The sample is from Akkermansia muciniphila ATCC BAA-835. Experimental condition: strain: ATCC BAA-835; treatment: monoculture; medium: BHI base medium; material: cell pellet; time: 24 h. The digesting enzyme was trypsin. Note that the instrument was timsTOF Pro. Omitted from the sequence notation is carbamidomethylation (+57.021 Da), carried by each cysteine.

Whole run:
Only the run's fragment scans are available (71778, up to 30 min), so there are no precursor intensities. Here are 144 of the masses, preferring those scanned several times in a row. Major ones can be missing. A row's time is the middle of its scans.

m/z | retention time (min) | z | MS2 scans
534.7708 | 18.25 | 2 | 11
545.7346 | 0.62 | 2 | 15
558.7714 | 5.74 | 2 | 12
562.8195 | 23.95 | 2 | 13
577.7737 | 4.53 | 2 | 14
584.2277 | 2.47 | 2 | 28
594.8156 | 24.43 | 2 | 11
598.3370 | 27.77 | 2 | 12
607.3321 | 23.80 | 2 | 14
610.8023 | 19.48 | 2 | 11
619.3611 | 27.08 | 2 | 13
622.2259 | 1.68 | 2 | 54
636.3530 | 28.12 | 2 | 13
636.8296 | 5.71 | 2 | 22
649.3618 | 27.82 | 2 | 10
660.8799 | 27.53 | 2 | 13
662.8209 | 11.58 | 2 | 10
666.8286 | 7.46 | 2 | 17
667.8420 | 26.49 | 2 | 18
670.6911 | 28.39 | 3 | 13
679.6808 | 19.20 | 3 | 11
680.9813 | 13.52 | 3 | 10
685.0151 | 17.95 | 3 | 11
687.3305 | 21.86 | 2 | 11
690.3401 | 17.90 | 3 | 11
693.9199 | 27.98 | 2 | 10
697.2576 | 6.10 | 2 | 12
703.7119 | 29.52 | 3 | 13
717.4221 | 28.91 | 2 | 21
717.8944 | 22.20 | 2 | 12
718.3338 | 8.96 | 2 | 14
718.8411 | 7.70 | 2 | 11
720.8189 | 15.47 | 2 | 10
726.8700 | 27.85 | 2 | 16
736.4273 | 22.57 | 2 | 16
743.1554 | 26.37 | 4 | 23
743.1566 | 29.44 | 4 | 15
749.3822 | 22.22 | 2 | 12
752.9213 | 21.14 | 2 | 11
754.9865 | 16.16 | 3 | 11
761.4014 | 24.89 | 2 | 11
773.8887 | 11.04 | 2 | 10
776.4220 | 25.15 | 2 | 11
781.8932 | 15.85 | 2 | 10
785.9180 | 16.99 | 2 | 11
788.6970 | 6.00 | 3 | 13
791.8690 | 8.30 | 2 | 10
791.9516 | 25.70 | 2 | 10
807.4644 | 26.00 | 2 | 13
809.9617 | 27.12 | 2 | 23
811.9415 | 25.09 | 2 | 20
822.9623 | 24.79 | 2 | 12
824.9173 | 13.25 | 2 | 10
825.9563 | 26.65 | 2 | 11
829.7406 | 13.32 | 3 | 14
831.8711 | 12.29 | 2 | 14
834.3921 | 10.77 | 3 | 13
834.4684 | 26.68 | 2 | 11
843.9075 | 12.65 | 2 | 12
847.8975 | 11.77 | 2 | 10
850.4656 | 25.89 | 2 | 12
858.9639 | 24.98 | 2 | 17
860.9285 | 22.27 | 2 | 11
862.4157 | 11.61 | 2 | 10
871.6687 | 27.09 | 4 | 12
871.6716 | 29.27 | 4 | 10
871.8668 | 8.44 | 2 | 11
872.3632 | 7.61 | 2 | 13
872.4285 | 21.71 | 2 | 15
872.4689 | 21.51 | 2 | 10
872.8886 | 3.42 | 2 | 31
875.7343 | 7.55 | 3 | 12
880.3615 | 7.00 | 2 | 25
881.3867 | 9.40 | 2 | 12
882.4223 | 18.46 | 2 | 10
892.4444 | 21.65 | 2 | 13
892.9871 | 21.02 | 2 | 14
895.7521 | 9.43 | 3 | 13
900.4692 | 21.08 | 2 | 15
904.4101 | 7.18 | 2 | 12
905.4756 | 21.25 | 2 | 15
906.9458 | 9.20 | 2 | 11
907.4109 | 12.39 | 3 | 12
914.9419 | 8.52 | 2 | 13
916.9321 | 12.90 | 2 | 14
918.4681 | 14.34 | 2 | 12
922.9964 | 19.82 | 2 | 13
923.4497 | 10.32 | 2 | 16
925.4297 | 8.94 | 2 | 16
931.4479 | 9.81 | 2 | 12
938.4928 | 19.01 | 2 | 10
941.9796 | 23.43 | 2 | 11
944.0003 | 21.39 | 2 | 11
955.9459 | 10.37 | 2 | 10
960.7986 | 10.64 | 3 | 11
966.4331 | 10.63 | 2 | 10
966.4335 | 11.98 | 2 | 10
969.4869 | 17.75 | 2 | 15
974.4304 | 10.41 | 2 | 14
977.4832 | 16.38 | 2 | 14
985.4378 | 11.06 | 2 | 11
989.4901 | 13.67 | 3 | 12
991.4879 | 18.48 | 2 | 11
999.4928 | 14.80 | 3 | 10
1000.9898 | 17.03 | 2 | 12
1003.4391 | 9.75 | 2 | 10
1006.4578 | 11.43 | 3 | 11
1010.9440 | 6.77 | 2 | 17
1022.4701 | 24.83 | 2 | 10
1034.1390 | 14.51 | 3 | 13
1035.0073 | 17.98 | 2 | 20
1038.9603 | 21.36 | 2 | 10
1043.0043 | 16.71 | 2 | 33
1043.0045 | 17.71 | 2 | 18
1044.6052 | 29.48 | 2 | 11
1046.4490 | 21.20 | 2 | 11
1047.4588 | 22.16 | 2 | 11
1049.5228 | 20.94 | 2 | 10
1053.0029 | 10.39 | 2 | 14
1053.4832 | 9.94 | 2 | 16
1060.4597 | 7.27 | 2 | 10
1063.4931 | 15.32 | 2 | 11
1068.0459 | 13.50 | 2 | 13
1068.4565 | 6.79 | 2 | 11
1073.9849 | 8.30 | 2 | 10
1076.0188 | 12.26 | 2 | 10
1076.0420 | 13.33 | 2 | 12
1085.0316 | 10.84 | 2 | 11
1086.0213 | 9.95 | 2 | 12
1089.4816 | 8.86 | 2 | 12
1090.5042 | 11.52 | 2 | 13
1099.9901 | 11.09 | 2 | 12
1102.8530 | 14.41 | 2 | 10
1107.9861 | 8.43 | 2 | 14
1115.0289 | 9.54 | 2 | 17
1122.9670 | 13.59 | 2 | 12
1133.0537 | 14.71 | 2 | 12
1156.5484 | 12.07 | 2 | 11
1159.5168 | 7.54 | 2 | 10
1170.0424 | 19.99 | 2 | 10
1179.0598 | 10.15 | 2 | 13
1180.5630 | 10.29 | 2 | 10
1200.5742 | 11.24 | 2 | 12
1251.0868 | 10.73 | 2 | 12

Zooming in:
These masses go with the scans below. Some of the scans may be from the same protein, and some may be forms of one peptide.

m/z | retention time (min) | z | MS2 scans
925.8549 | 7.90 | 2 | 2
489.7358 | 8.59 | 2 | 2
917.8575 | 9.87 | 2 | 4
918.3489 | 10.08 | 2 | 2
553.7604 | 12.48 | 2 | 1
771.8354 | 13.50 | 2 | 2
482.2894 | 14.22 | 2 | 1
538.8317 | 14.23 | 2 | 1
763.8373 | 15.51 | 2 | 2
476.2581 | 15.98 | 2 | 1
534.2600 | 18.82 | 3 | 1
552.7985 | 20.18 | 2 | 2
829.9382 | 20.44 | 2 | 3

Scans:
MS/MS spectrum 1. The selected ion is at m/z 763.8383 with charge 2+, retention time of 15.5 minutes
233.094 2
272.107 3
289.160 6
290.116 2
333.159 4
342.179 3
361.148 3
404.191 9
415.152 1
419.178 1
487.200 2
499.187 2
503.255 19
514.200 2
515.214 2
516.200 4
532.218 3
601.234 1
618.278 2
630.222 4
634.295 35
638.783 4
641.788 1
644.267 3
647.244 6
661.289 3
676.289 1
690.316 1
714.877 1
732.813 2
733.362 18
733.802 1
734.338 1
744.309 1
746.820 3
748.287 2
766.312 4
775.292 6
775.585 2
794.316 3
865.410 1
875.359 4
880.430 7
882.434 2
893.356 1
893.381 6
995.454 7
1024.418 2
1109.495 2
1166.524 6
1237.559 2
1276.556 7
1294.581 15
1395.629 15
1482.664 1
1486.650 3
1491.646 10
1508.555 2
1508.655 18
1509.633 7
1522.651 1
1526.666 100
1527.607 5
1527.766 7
Potential peptides:
  MTGAGNDFVMVDNR [high, 99%]
From: Diaminopimelate epimerase (dapF, B2ULA2)
Fragment ions:
m/z 289.160: y2+
m/z 404.191: y3+
m/z 503.255: y4+
m/z 634.295: y5+
m/z 733.362: y6+
m/z 880.430: y7+
m/z 995.454: y8+
m/z 1109.495: y9+
m/z 1166.524: y10+
m/z 1237.559: y11+
m/z 1294.581: y12+
m/z 1395.629: y13+
m/z 233.094: b2+
m/z 290.116: b3+
m/z 361.148: b4+
m/z 532.218: b6+
m/z 647.244: b7+
m/z 794.316: b8+
m/z 893.381: b9+
m/z 1024.418: b10+
m/z 1276.556: y12-H2O+
m/z 638.783: y12-H2O++
m/z 272.107: b3-H2O+
m/z 514.200: b6-H2O+
m/z 630.222: b7-NH3+
m/z 875.359: b9-H2O+
m/z 333.159: a4+
m/z 766.312: a8+
m/z 1526.666: precursor+

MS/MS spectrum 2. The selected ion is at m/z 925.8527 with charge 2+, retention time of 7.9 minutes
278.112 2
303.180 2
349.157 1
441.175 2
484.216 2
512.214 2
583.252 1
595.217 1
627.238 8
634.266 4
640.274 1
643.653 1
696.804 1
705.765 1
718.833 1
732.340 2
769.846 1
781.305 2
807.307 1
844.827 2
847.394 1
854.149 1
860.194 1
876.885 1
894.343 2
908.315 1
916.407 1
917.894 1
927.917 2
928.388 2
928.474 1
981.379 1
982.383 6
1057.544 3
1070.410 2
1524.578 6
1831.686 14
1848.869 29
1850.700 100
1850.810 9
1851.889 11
Potential peptides:
  YYNADGGEAEM(ox)CGNGAR [fairly high, 90%]
From: Diaminopimelate epimerase (dapF, B2ULA2)
Fragment ions:
m/z 303.180: y3+
m/z 634.266: y6+
m/z 781.305: y7+
m/z 981.379: y9+
m/z 705.765: y14++
m/z 1524.578: y15+
m/z 441.175: b3+
m/z 512.214: b4+
m/z 627.238: b5+
m/z 1070.410: b10+
m/z 484.216: a4+
m/z 1850.700: precursor+

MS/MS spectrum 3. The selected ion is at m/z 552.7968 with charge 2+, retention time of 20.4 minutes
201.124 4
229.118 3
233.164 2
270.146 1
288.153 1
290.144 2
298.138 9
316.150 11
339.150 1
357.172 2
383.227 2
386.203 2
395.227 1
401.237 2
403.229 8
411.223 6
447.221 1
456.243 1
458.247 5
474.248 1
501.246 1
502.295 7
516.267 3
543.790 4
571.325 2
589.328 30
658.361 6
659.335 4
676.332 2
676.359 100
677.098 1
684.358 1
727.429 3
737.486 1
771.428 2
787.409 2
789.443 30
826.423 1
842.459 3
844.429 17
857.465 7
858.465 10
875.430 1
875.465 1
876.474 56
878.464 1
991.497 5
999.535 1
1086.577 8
Potential peptides:
  DLSLSSVLDR [high, 99%]
From: Diaminopimelate epimerase (dapF, B2ULA2)
Fragment ions:
m/z 290.144: y2+
m/z 403.229: y3+
m/z 502.295: y4+
m/z 589.328: y5+
m/z 676.359: y6+
m/z 789.443: y7+
m/z 395.227: y7++
m/z 876.474: y8+
m/z 229.118: b2+
m/z 316.150: b3+
m/z 516.267: b5+
m/z 386.203: y3-NH3+
m/z 571.325: y5-H2O+
m/z 659.335: y6-NH3+
m/z 771.428: y7-H2O+
m/z 858.465: y8-H2O+
m/z 298.138: b3-H2O+
m/z 411.223: b4-H2O+
m/z 684.358: b7-H2O+
m/z 201.124: a2+
m/z 288.153: a3+
m/z 543.790: precursor-H2O++
m/z 401.237: internal LSLS

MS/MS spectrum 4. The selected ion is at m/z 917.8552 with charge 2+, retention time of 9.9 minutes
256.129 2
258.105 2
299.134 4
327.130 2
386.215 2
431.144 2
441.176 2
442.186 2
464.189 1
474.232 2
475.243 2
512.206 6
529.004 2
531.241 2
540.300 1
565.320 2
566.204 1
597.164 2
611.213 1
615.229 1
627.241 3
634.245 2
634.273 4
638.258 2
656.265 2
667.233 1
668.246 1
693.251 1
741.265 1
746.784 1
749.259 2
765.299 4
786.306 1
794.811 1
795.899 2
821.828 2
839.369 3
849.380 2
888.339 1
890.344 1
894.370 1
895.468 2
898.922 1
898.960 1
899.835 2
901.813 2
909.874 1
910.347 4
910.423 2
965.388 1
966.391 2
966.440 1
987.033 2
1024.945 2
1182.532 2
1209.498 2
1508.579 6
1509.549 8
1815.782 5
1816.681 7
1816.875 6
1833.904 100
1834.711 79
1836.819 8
Compared with scan 2, this peptide measures about 16.00 Da lighter. Recurring here: that scan's b3+, b4+, b5+ and y6+. Moved by the same mass: scan 2's y7+ to 765.299, y9+ to 965.388, y15+ to 1508.579.
Potential peptides:
  YYNADGGEAEMCGNGAR [fairly high, 90%]
From: Diaminopimelate epimerase (dapF, B2ULA2)
Fragment ions:
m/z 634.273: y6+
m/z 765.299: y7+
m/z 894.370: y8+
m/z 965.388: y9+
m/z 1508.579: y15+
m/z 327.130: b2+
m/z 441.176: b3+
m/z 512.206: b4+
m/z 627.241: b5+
m/z 667.233: b6-NH3+
m/z 299.134: a2+
m/z 1834.711: precursor+
m/z 966.391: y9+ M+1

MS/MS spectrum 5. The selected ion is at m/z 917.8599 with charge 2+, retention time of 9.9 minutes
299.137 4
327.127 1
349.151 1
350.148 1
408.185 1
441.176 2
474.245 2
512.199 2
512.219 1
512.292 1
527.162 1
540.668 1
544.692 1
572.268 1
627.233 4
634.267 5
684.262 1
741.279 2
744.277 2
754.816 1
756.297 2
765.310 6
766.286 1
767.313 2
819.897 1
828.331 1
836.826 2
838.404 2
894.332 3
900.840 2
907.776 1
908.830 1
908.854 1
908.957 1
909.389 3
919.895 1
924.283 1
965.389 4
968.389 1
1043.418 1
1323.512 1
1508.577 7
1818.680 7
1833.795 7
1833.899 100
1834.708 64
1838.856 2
The same precursor as scan 4 and at about the same time. Shared peaks include scan 4's b3+, b4+, b5+, y6+, y7+, y9+ and y15+.
Potential peptides:
  YYNADGGEAEMCGNGAR [high, 99%]
From: Diaminopimelate epimerase (dapF, B2ULA2)
Fragment ions:
m/z 474.245: y5+
m/z 634.267: y6+
m/z 765.310: y7+
m/z 965.389: y9+
m/z 1323.512: y13+
m/z 1508.577: y15+
m/z 441.176: b3+
m/z 512.219: b4+
m/z 627.233: b5+
m/z 684.262: b6+
m/z 741.279: b7+
m/z 299.137: a2+
m/z 908.854: precursor-H2O++
m/z 1834.708: precursor+

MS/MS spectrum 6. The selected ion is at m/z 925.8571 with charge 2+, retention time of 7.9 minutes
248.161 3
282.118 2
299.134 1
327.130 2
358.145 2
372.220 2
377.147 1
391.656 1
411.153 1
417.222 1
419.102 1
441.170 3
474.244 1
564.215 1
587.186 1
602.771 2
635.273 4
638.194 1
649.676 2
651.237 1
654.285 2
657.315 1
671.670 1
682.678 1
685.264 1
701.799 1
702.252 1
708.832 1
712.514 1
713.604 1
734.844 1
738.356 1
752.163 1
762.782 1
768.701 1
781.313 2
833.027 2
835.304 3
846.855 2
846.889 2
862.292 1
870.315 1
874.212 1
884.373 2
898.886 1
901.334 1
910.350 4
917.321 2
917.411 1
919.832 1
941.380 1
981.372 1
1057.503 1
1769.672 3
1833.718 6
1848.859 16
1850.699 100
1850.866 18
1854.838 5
The same precursor as scan 2 and at about the same time. Shared peaks include scan 2's b3+, y7+ and y9+.
Potential peptides:
  YYNADGGEAEM(ox)CGNGAR [fairly high, 90%]
From: Diaminopimelate epimerase (dapF, B2ULA2)
Fragment ions:
m/z 417.222: y4+
m/z 474.244: y5+
m/z 781.313: y7+
m/z 910.350: y8+
m/z 981.372: y9+
m/z 762.782: y15++
m/z 327.130: b2+
m/z 441.170: b3+
m/z 870.315: b8+
m/z 941.380: b9+
m/z 835.304: y16-H2O++
m/z 299.134: a2+
m/z 917.321: precursor-NH3++
m/z 1850.699: precursor+

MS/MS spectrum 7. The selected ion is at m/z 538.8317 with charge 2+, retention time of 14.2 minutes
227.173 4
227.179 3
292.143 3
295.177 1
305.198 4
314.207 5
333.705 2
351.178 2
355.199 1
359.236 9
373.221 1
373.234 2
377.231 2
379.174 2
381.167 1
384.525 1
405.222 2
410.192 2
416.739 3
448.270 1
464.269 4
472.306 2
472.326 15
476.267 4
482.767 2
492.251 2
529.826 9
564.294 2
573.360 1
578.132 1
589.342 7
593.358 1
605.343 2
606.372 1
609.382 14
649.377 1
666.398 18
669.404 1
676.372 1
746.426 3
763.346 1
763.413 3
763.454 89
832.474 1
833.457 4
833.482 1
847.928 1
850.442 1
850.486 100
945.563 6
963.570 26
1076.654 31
Potential peptides:
  ILSPGHIAIR [high, 99%]
From: Diaminopimelate epimerase (dapF, B2ULA2)
Fragment ions:
m/z 359.236: y3+
m/z 472.326: y4+
m/z 609.382: y5+
m/z 305.198: y5++
m/z 666.398: y6+
m/z 333.705: y6++
m/z 763.454: y7+
m/z 850.486: y8+
m/z 963.570: y9+
m/z 227.173: b2+
m/z 314.207: b3+
m/z 605.343: b6+
m/z 649.377: y6-NH3+
m/z 746.426: y7-NH3+
m/z 832.474: y8-H2O+
m/z 833.457: y8-NH3+
m/z 416.739: y8-H2O++
m/z 945.563: y9-H2O+
m/z 529.826: precursor-H2O++
m/z 1076.654: precursor+
m/z 355.199: internal LSPG
m/z 379.174: internal SPGH
m/z 405.222: internal PGHI
m/z 589.342: internal PGHIAI

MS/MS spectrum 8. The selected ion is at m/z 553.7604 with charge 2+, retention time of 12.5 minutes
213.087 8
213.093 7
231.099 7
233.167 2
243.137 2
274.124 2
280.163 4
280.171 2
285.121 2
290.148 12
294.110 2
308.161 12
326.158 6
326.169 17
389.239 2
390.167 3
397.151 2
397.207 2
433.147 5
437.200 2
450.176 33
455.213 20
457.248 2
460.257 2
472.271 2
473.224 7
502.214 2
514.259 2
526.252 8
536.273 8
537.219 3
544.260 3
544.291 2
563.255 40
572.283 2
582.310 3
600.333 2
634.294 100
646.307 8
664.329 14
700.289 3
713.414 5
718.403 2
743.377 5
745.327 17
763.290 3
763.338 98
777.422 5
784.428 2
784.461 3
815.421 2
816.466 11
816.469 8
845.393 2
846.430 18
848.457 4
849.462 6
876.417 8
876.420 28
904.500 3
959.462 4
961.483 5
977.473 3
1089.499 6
Potential peptides:
  ETIEALCDR [high, 99%]
From: Diaminopimelate epimerase (dapF, B2ULA2)
Fragment ions:
m/z 290.148: y2+
m/z 450.176: y3+
m/z 563.255: y4+
m/z 634.294: y5+
m/z 763.338: y6+
m/z 876.420: y7+
m/z 977.473: y8+
m/z 231.099: b2+
m/z 473.224: b4+
m/z 544.260: b5+
m/z 433.147: y3-NH3+
m/z 745.327: y6-H2O+
m/z 959.462: y8-H2O+
m/z 213.087: b2-H2O+
m/z 326.169: b3-H2O+
m/z 455.213: b4-H2O+
m/z 526.252: b5-H2O+
m/z 274.124: internal LC

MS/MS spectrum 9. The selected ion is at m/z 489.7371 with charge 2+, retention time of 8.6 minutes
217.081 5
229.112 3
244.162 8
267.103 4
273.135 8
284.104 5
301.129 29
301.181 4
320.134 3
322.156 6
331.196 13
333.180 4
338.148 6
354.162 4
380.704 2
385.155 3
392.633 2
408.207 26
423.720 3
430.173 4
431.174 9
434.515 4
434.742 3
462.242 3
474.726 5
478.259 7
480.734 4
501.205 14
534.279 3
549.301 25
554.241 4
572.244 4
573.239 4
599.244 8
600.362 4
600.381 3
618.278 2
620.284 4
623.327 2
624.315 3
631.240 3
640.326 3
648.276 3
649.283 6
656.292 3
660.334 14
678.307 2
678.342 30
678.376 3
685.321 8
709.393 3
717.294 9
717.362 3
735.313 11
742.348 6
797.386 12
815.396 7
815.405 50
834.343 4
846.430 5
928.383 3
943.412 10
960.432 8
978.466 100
Potential peptides:
  YHEAFSPK [high, 99%]
From: Diaminopimelate epimerase (dapF, B2ULA2)
Fragment ions:
m/z 244.162: y2+
m/z 331.196: y3+
m/z 478.259: y4+
m/z 549.301: y5+
m/z 678.342: y6+
m/z 815.405: y7+
m/z 408.207: y7++
m/z 301.129: b2+
m/z 430.173: b3+
m/z 501.205: b4+
m/z 648.276: b5+
m/z 735.313: b6+
m/z 660.334: y6-H2O+
m/z 797.386: y7-H2O+
m/z 717.294: b6-H2O+
m/z 273.135: a2+
m/z 620.284: a5+
m/z 480.734: precursor-H2O++
m/z 978.466: precursor+
m/z 320.134: internal HEA-H2O
m/z 338.148: internal HEA

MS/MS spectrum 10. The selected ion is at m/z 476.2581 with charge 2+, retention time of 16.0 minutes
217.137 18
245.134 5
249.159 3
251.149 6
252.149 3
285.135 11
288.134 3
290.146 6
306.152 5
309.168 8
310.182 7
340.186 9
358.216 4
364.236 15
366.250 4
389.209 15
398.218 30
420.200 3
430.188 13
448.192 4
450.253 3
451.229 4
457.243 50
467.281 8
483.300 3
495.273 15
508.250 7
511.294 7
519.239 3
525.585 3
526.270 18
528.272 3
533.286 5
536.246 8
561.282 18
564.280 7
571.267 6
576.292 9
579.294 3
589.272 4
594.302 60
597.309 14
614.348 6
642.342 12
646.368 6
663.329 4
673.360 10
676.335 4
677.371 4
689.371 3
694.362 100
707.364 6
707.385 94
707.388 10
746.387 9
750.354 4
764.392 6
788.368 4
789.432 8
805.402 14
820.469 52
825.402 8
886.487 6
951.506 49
Potential peptides:
  MLLHFYK [high, 99%]
From: Diaminopimelate epimerase (dapF, B2ULA2)
Fragment ions:
m/z 457.243: y3+
m/z 594.302: y4+
m/z 707.388: y5+
m/z 820.469: y6+
m/z 245.134: b2+
m/z 358.216: b3+
m/z 495.273: b4+
m/z 642.342: b5+
m/z 805.402: b6+
m/z 576.292: y4-H2O+
m/z 217.137: a2+
m/z 467.281: a4+
m/z 614.348: a5+
m/z 951.506: precursor+
m/z 364.236: internal LLH
m/z 398.218: internal LHF
m/z 561.282: internal LHFY

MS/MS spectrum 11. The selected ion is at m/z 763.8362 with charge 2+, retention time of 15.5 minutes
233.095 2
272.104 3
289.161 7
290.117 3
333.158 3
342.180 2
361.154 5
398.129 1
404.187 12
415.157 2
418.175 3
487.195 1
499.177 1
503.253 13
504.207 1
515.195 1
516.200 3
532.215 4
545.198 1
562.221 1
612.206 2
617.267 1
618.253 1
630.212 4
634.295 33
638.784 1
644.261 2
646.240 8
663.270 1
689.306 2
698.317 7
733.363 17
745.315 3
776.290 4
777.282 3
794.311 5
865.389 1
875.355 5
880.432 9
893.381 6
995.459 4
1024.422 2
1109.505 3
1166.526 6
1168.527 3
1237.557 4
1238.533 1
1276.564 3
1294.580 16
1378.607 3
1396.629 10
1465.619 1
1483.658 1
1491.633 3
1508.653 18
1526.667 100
Same precursor as scan 1 and at about the same time. The peaks in common include that scan's y5+, y6+, y7+, y8+, y9+, y10+, y11+ and y12+.
Potential peptides:
  MTGAGNDFVMVDNR [high, 99%]
From: Diaminopimelate epimerase (dapF, B2ULA2)
Fragment ions:
m/z 289.161: y2+
m/z 404.187: y3+
m/z 503.253: y4+
m/z 634.295: y5+
m/z 733.363: y6+
m/z 880.432: y7+
m/z 995.459: y8+
m/z 1109.505: y9+
m/z 1166.526: y10+
m/z 1237.557: y11+
m/z 1294.580: y12+
m/z 698.317: y13++
m/z 233.095: b2+
m/z 290.117: b3+
m/z 361.154: b4+
m/z 418.175: b5+
m/z 532.215: b6+
m/z 794.311: b8+
m/z 893.381: b9+
m/z 1024.422: b10+
m/z 617.267: y5-NH3+
m/z 1276.564: y12-H2O+
m/z 638.784: y12-H2O++
m/z 1378.607: y13-NH3+
m/z 689.306: y13-H2O++
m/z 272.104: b3-H2O+
m/z 515.195: b6-NH3+
m/z 630.212: b7-NH3+
m/z 777.282: b8-NH3+
m/z 333.158: a4+
m/z 865.389: a9+
m/z 1526.667: precursor+

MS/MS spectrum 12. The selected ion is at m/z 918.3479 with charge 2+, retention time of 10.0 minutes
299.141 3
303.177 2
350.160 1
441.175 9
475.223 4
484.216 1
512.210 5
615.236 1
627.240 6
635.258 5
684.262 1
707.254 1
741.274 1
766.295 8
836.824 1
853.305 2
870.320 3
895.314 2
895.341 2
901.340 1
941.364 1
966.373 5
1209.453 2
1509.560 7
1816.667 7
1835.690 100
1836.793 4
Against scan 5, this peptide measures about 0.98 Da heavier. Shared peaks include that scan's b3+, b4+, b5+, b6+ and b7+. Shifted by that mass: scan 5's y5+ to 475.223, y6+ to 635.258, y7+ to 766.295, y9+ to 966.373, y15+ to 1509.560.
Potential peptides:
  YYNADGGEAEMCGN(deam)GAR [fairly high, 95%]
From: Diaminopimelate epimerase (dapF, B2ULA2)
Fragment ions:
m/z 303.177: y3+
m/z 475.223: y5+
m/z 635.258: y6+
m/z 766.295: y7+
m/z 895.341: y8+
m/z 966.373: y9+
m/z 1209.453: y12+
m/z 1509.560: y15+
m/z 836.824: y16++
m/z 441.175: b3+
m/z 512.210: b4+
m/z 627.240: b5+
m/z 684.262: b6+
m/z 741.274: b7+
m/z 870.320: b8+
m/z 941.364: b9+
m/z 853.305: b8-NH3+
m/z 299.141: a2+
m/z 484.216: a4+
m/z 1835.690: precursor+

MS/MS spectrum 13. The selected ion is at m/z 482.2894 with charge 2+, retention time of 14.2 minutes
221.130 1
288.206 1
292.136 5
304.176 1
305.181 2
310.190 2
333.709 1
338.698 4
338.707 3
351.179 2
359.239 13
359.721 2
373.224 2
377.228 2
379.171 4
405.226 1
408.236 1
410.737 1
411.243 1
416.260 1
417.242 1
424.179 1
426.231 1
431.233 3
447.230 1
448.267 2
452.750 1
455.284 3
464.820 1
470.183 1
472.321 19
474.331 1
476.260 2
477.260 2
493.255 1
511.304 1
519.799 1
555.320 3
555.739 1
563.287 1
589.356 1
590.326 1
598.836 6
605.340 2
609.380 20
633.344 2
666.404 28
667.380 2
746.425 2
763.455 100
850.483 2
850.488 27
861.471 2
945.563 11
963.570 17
Against scan 7, the neutral mass is about 113.08 Da lighter. Recurring here: that scan's y3+, y4+, y5+, y6+, y6++, y7+ and y8+.
Potential peptides:
  LSPGHIAIR [high, 99%]
From: Diaminopimelate epimerase (dapF, B2ULA2)
Fragment ions:
m/z 288.206: y2+
m/z 359.239: y3+
m/z 472.321: y4+
m/z 609.380: y5+
m/z 666.404: y6+
m/z 333.709: y6++
m/z 763.455: y7+
m/z 850.488: y8+
m/z 605.340: b6+
m/z 338.698: b7++
m/z 746.425: y7-NH3+
m/z 417.242: y8-NH3++
m/z 963.570: precursor+
m/z 379.171: internal SPGH
m/z 405.226: internal PGHI
m/z 476.260: internal PGHIA

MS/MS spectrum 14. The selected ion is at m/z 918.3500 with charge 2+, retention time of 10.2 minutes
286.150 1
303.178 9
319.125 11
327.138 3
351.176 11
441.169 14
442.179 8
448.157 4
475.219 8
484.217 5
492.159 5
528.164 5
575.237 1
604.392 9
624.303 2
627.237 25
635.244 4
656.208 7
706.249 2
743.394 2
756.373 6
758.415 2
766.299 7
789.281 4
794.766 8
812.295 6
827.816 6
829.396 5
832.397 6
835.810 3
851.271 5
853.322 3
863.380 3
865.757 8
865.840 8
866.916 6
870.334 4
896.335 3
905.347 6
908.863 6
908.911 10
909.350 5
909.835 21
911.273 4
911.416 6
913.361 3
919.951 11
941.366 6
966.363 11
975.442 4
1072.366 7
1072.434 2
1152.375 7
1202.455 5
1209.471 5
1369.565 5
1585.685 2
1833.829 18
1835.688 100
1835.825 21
Same precursor as scan 12 and at about the same time. Shared peaks include scan 12's b8+, b9+, y3+, y5+, y6+, y7+, y9+ and y12+.
Potential peptides:
  YYNADGGEAEMCGN(deam)GAR [high, 98%]
From: Diaminopimelate epimerase (dapF, B2ULA2)
Fragment ions:
m/z 303.178: y3+
m/z 475.219: y5+
m/z 635.244: y6+
m/z 766.299: y7+
m/z 966.363: y9+
m/z 1209.471: y12+
m/z 327.138: b2+
m/z 441.169: b3+
m/z 627.237: b5+
m/z 870.334: b8+
m/z 941.366: b9+
m/z 286.150: y3-NH3+
m/z 827.816: y16-H2O++
m/z 909.350: precursor-H2O++
m/z 909.835: precursor-NH3++
m/z 1835.688: precursor+
m/z 492.159: internal AEMC

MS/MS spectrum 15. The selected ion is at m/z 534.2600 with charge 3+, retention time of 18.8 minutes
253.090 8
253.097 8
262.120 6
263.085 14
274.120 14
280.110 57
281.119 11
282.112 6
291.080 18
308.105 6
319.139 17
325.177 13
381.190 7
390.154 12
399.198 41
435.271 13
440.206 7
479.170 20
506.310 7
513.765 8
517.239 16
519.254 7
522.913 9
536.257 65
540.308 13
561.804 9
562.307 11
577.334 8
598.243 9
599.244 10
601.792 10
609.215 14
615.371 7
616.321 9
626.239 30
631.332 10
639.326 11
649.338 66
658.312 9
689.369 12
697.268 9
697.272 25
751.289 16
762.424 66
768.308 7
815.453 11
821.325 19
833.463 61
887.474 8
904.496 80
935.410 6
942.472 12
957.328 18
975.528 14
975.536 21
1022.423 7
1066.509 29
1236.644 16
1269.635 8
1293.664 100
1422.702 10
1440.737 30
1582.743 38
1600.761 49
Potential peptides:
  CFGNFAAALLHHDK [high, 99%]
From: Diaminopimelate epimerase (dapF, B2ULA2)
Fragment ions:
m/z 399.198: y3+
m/z 536.257: y4+
m/z 649.338: y5+
m/z 325.177: y5++
m/z 762.424: y6+
m/z 833.463: y7+
m/z 904.496: y8+
m/z 975.536: y9+
m/z 561.804: y10++
m/z 1236.644: y11+
m/z 1293.664: y12+
m/z 1440.737: y13+
m/z 308.105: b2+
m/z 479.170: b4+
m/z 626.239: b5+
m/z 697.272: b6+
m/z 768.308: b7+
m/z 601.792: b11++
m/z 381.190: y3-H2O+
m/z 631.332: y5-H2O+
m/z 815.453: y7-H2O+
m/z 887.474: y8-NH3+
m/z 609.215: b5-NH3+
m/z 751.289: b7-NH3+
m/z 935.410: b9-NH3+
m/z 280.110: a2+
m/z 598.243: a5+
m/z 1600.761: precursor+
m/z 253.090: internal HD
m/z 262.120: internal NF
m/z 319.139: internal FGN
m/z 390.154: internal HHD
m/z 435.271: internal ALLH
m/z 562.307: y10++ M+1

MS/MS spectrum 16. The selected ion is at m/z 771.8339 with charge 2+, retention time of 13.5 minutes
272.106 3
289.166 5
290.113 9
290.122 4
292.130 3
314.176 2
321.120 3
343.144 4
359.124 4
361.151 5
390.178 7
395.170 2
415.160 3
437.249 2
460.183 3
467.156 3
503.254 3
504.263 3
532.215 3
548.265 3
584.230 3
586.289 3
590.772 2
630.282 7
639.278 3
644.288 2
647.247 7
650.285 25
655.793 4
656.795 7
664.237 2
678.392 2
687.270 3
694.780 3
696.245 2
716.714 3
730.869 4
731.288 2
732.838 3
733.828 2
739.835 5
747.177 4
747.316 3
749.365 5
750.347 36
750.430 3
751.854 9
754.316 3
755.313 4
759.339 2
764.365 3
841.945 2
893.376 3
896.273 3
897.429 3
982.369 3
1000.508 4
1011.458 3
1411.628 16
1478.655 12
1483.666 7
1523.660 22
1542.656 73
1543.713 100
Relative to scan 1, this peptide measures about 15.99 Da heavier. Recurring here: scan 1's b3+, b4+, b6+, b7+, b9+, y2+ and y4+. Shifted by that mass: that scan's y5+ to 650.285, y6+ to 749.365, y8+ to 1011.458, y13+ to 1411.628.
Potential peptides:
  MTGAGNDFVM(ox)VDNR [high, 99%]
From: Diaminopimelate epimerase (dapF, B2ULA2)
Fragment ions:
m/z 289.166: y2+
m/z 503.254: y4+
m/z 650.285: y5+
m/z 749.365: y6+
m/z 1011.458: y8+
m/z 655.793: y12++
m/z 1411.628: y13+
m/z 290.113: b3+
m/z 361.151: b4+
m/z 532.215: b6+
m/z 647.247: b7+
m/z 893.376: b9+
m/z 586.289: y5-CH4SO+
m/z 272.106: b3-H2O+
m/z 343.144: b4-H2O+
m/z 739.835: precursor-CH4SO++
m/z 1542.656: precursor+

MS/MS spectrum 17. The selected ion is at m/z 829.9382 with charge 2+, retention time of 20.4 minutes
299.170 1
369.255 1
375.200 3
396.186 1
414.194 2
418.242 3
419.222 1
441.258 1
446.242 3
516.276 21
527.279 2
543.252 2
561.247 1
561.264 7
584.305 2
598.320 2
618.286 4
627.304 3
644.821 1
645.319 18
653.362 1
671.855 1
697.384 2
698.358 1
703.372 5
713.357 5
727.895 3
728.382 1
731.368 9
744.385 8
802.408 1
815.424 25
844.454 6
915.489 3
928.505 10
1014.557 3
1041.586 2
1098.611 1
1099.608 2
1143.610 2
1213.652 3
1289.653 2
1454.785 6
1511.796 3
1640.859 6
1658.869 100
Potential peptides:
  FGIGADGLIAVEPSQGK [high, 99%]
From: Diaminopimelate epimerase (dapF, B2ULA2)
Fragment ions:
m/z 419.222: y4+
m/z 516.276: y5+
m/z 645.319: y6+
m/z 744.385: y7+
m/z 815.424: y8+
m/z 928.505: y9+
m/z 1041.586: y10+
m/z 1098.611: y11+
m/z 1213.652: y12+
m/z 1454.785: y15+
m/z 727.895: y15++
m/z 1511.796: y16+
m/z 375.200: b4+
m/z 446.242: b5+
m/z 561.264: b6+
m/z 618.286: b7+
m/z 731.368: b8+
m/z 844.454: b9+
m/z 915.489: b10+
m/z 1014.557: b11+
m/z 1143.610: b12+
m/z 627.304: y6-H2O+
m/z 598.320: y12-H2O++
m/z 543.252: b6-H2O+
m/z 713.357: b8-H2O+
m/z 418.242: a5+
m/z 703.372: a8+
m/z 1658.869: precursor+
m/z 299.170: internal GIGA

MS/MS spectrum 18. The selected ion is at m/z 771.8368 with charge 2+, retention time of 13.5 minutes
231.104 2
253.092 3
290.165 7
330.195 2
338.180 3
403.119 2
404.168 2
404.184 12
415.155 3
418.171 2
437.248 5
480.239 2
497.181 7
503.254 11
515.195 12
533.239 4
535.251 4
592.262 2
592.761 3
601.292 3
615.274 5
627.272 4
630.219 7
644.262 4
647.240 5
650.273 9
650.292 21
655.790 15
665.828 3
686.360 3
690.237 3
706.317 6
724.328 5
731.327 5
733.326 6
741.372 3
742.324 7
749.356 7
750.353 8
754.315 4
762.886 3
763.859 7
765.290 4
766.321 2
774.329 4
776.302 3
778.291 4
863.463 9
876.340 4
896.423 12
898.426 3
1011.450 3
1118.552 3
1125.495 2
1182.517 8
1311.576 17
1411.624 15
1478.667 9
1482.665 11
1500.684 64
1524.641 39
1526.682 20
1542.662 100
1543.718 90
The same precursor as scan 16 and at about the same time. The peaks in common include scan 16's b7+, y4+, y5+, y6+, y8+, y12++ and y13+.
Potential peptides:
  MTGAGNDFVM(ox)VDNR [high, 99%]
From: Diaminopimelate epimerase (dapF, B2ULA2)
Fragment ions:
m/z 404.184: y3+
m/z 503.254: y4+
m/z 650.292: y5+
m/z 749.356: y6+
m/z 896.423: y7+
m/z 1011.450: y8+
m/z 1125.495: y9+
m/z 1182.517: y10+
m/z 627.272: y11++
m/z 655.790: y12++
m/z 1411.624: y13+
m/z 706.317: y13++
m/z 418.171: b5+
m/z 647.240: b7+
m/z 515.195: b6-NH3+
m/z 630.219: b7-NH3+
m/z 776.302: b8-H2O+
m/z 876.340: b9-NH3+
m/z 1542.662: precursor+

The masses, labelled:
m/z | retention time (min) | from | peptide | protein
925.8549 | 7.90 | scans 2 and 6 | YYNADGGEAEM(ox)CGNGAR | dapF
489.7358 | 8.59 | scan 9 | YHEAFSPK | dapF
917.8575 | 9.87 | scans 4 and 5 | YYNADGGEAEMCGNGAR | dapF
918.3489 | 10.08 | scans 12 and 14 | YYNADGGEAEMCGN(deam)GAR | dapF
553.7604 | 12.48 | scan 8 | ETIEALCDR | dapF
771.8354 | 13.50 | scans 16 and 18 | MTGAGNDFVM(ox)VDNR | dapF
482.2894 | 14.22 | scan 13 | LSPGHIAIR | dapF
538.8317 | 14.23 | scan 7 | ILSPGHIAIR | dapF
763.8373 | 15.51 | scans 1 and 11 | MTGAGNDFVMVDNR | dapF
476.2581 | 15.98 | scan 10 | MLLHFYK | dapF
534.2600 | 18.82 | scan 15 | CFGNFAAALLHHDK | dapF
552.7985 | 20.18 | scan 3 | DLSLSSVLDR | dapF
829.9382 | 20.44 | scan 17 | FGIGADGLIAVEPSQGK | dapF

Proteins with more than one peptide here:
- Scans 1, 2, 3, 4, 5, 6, 7, 8, 9, 10, 11, 12, 13, 14, 15, 16, 17 and 18: 10 peptides of Diaminopimelate epimerase (dapF, B2ULA2). These scans cover residues 1-40, 42-58, 66-96, 175-182 and 191-200 of its 274 residues.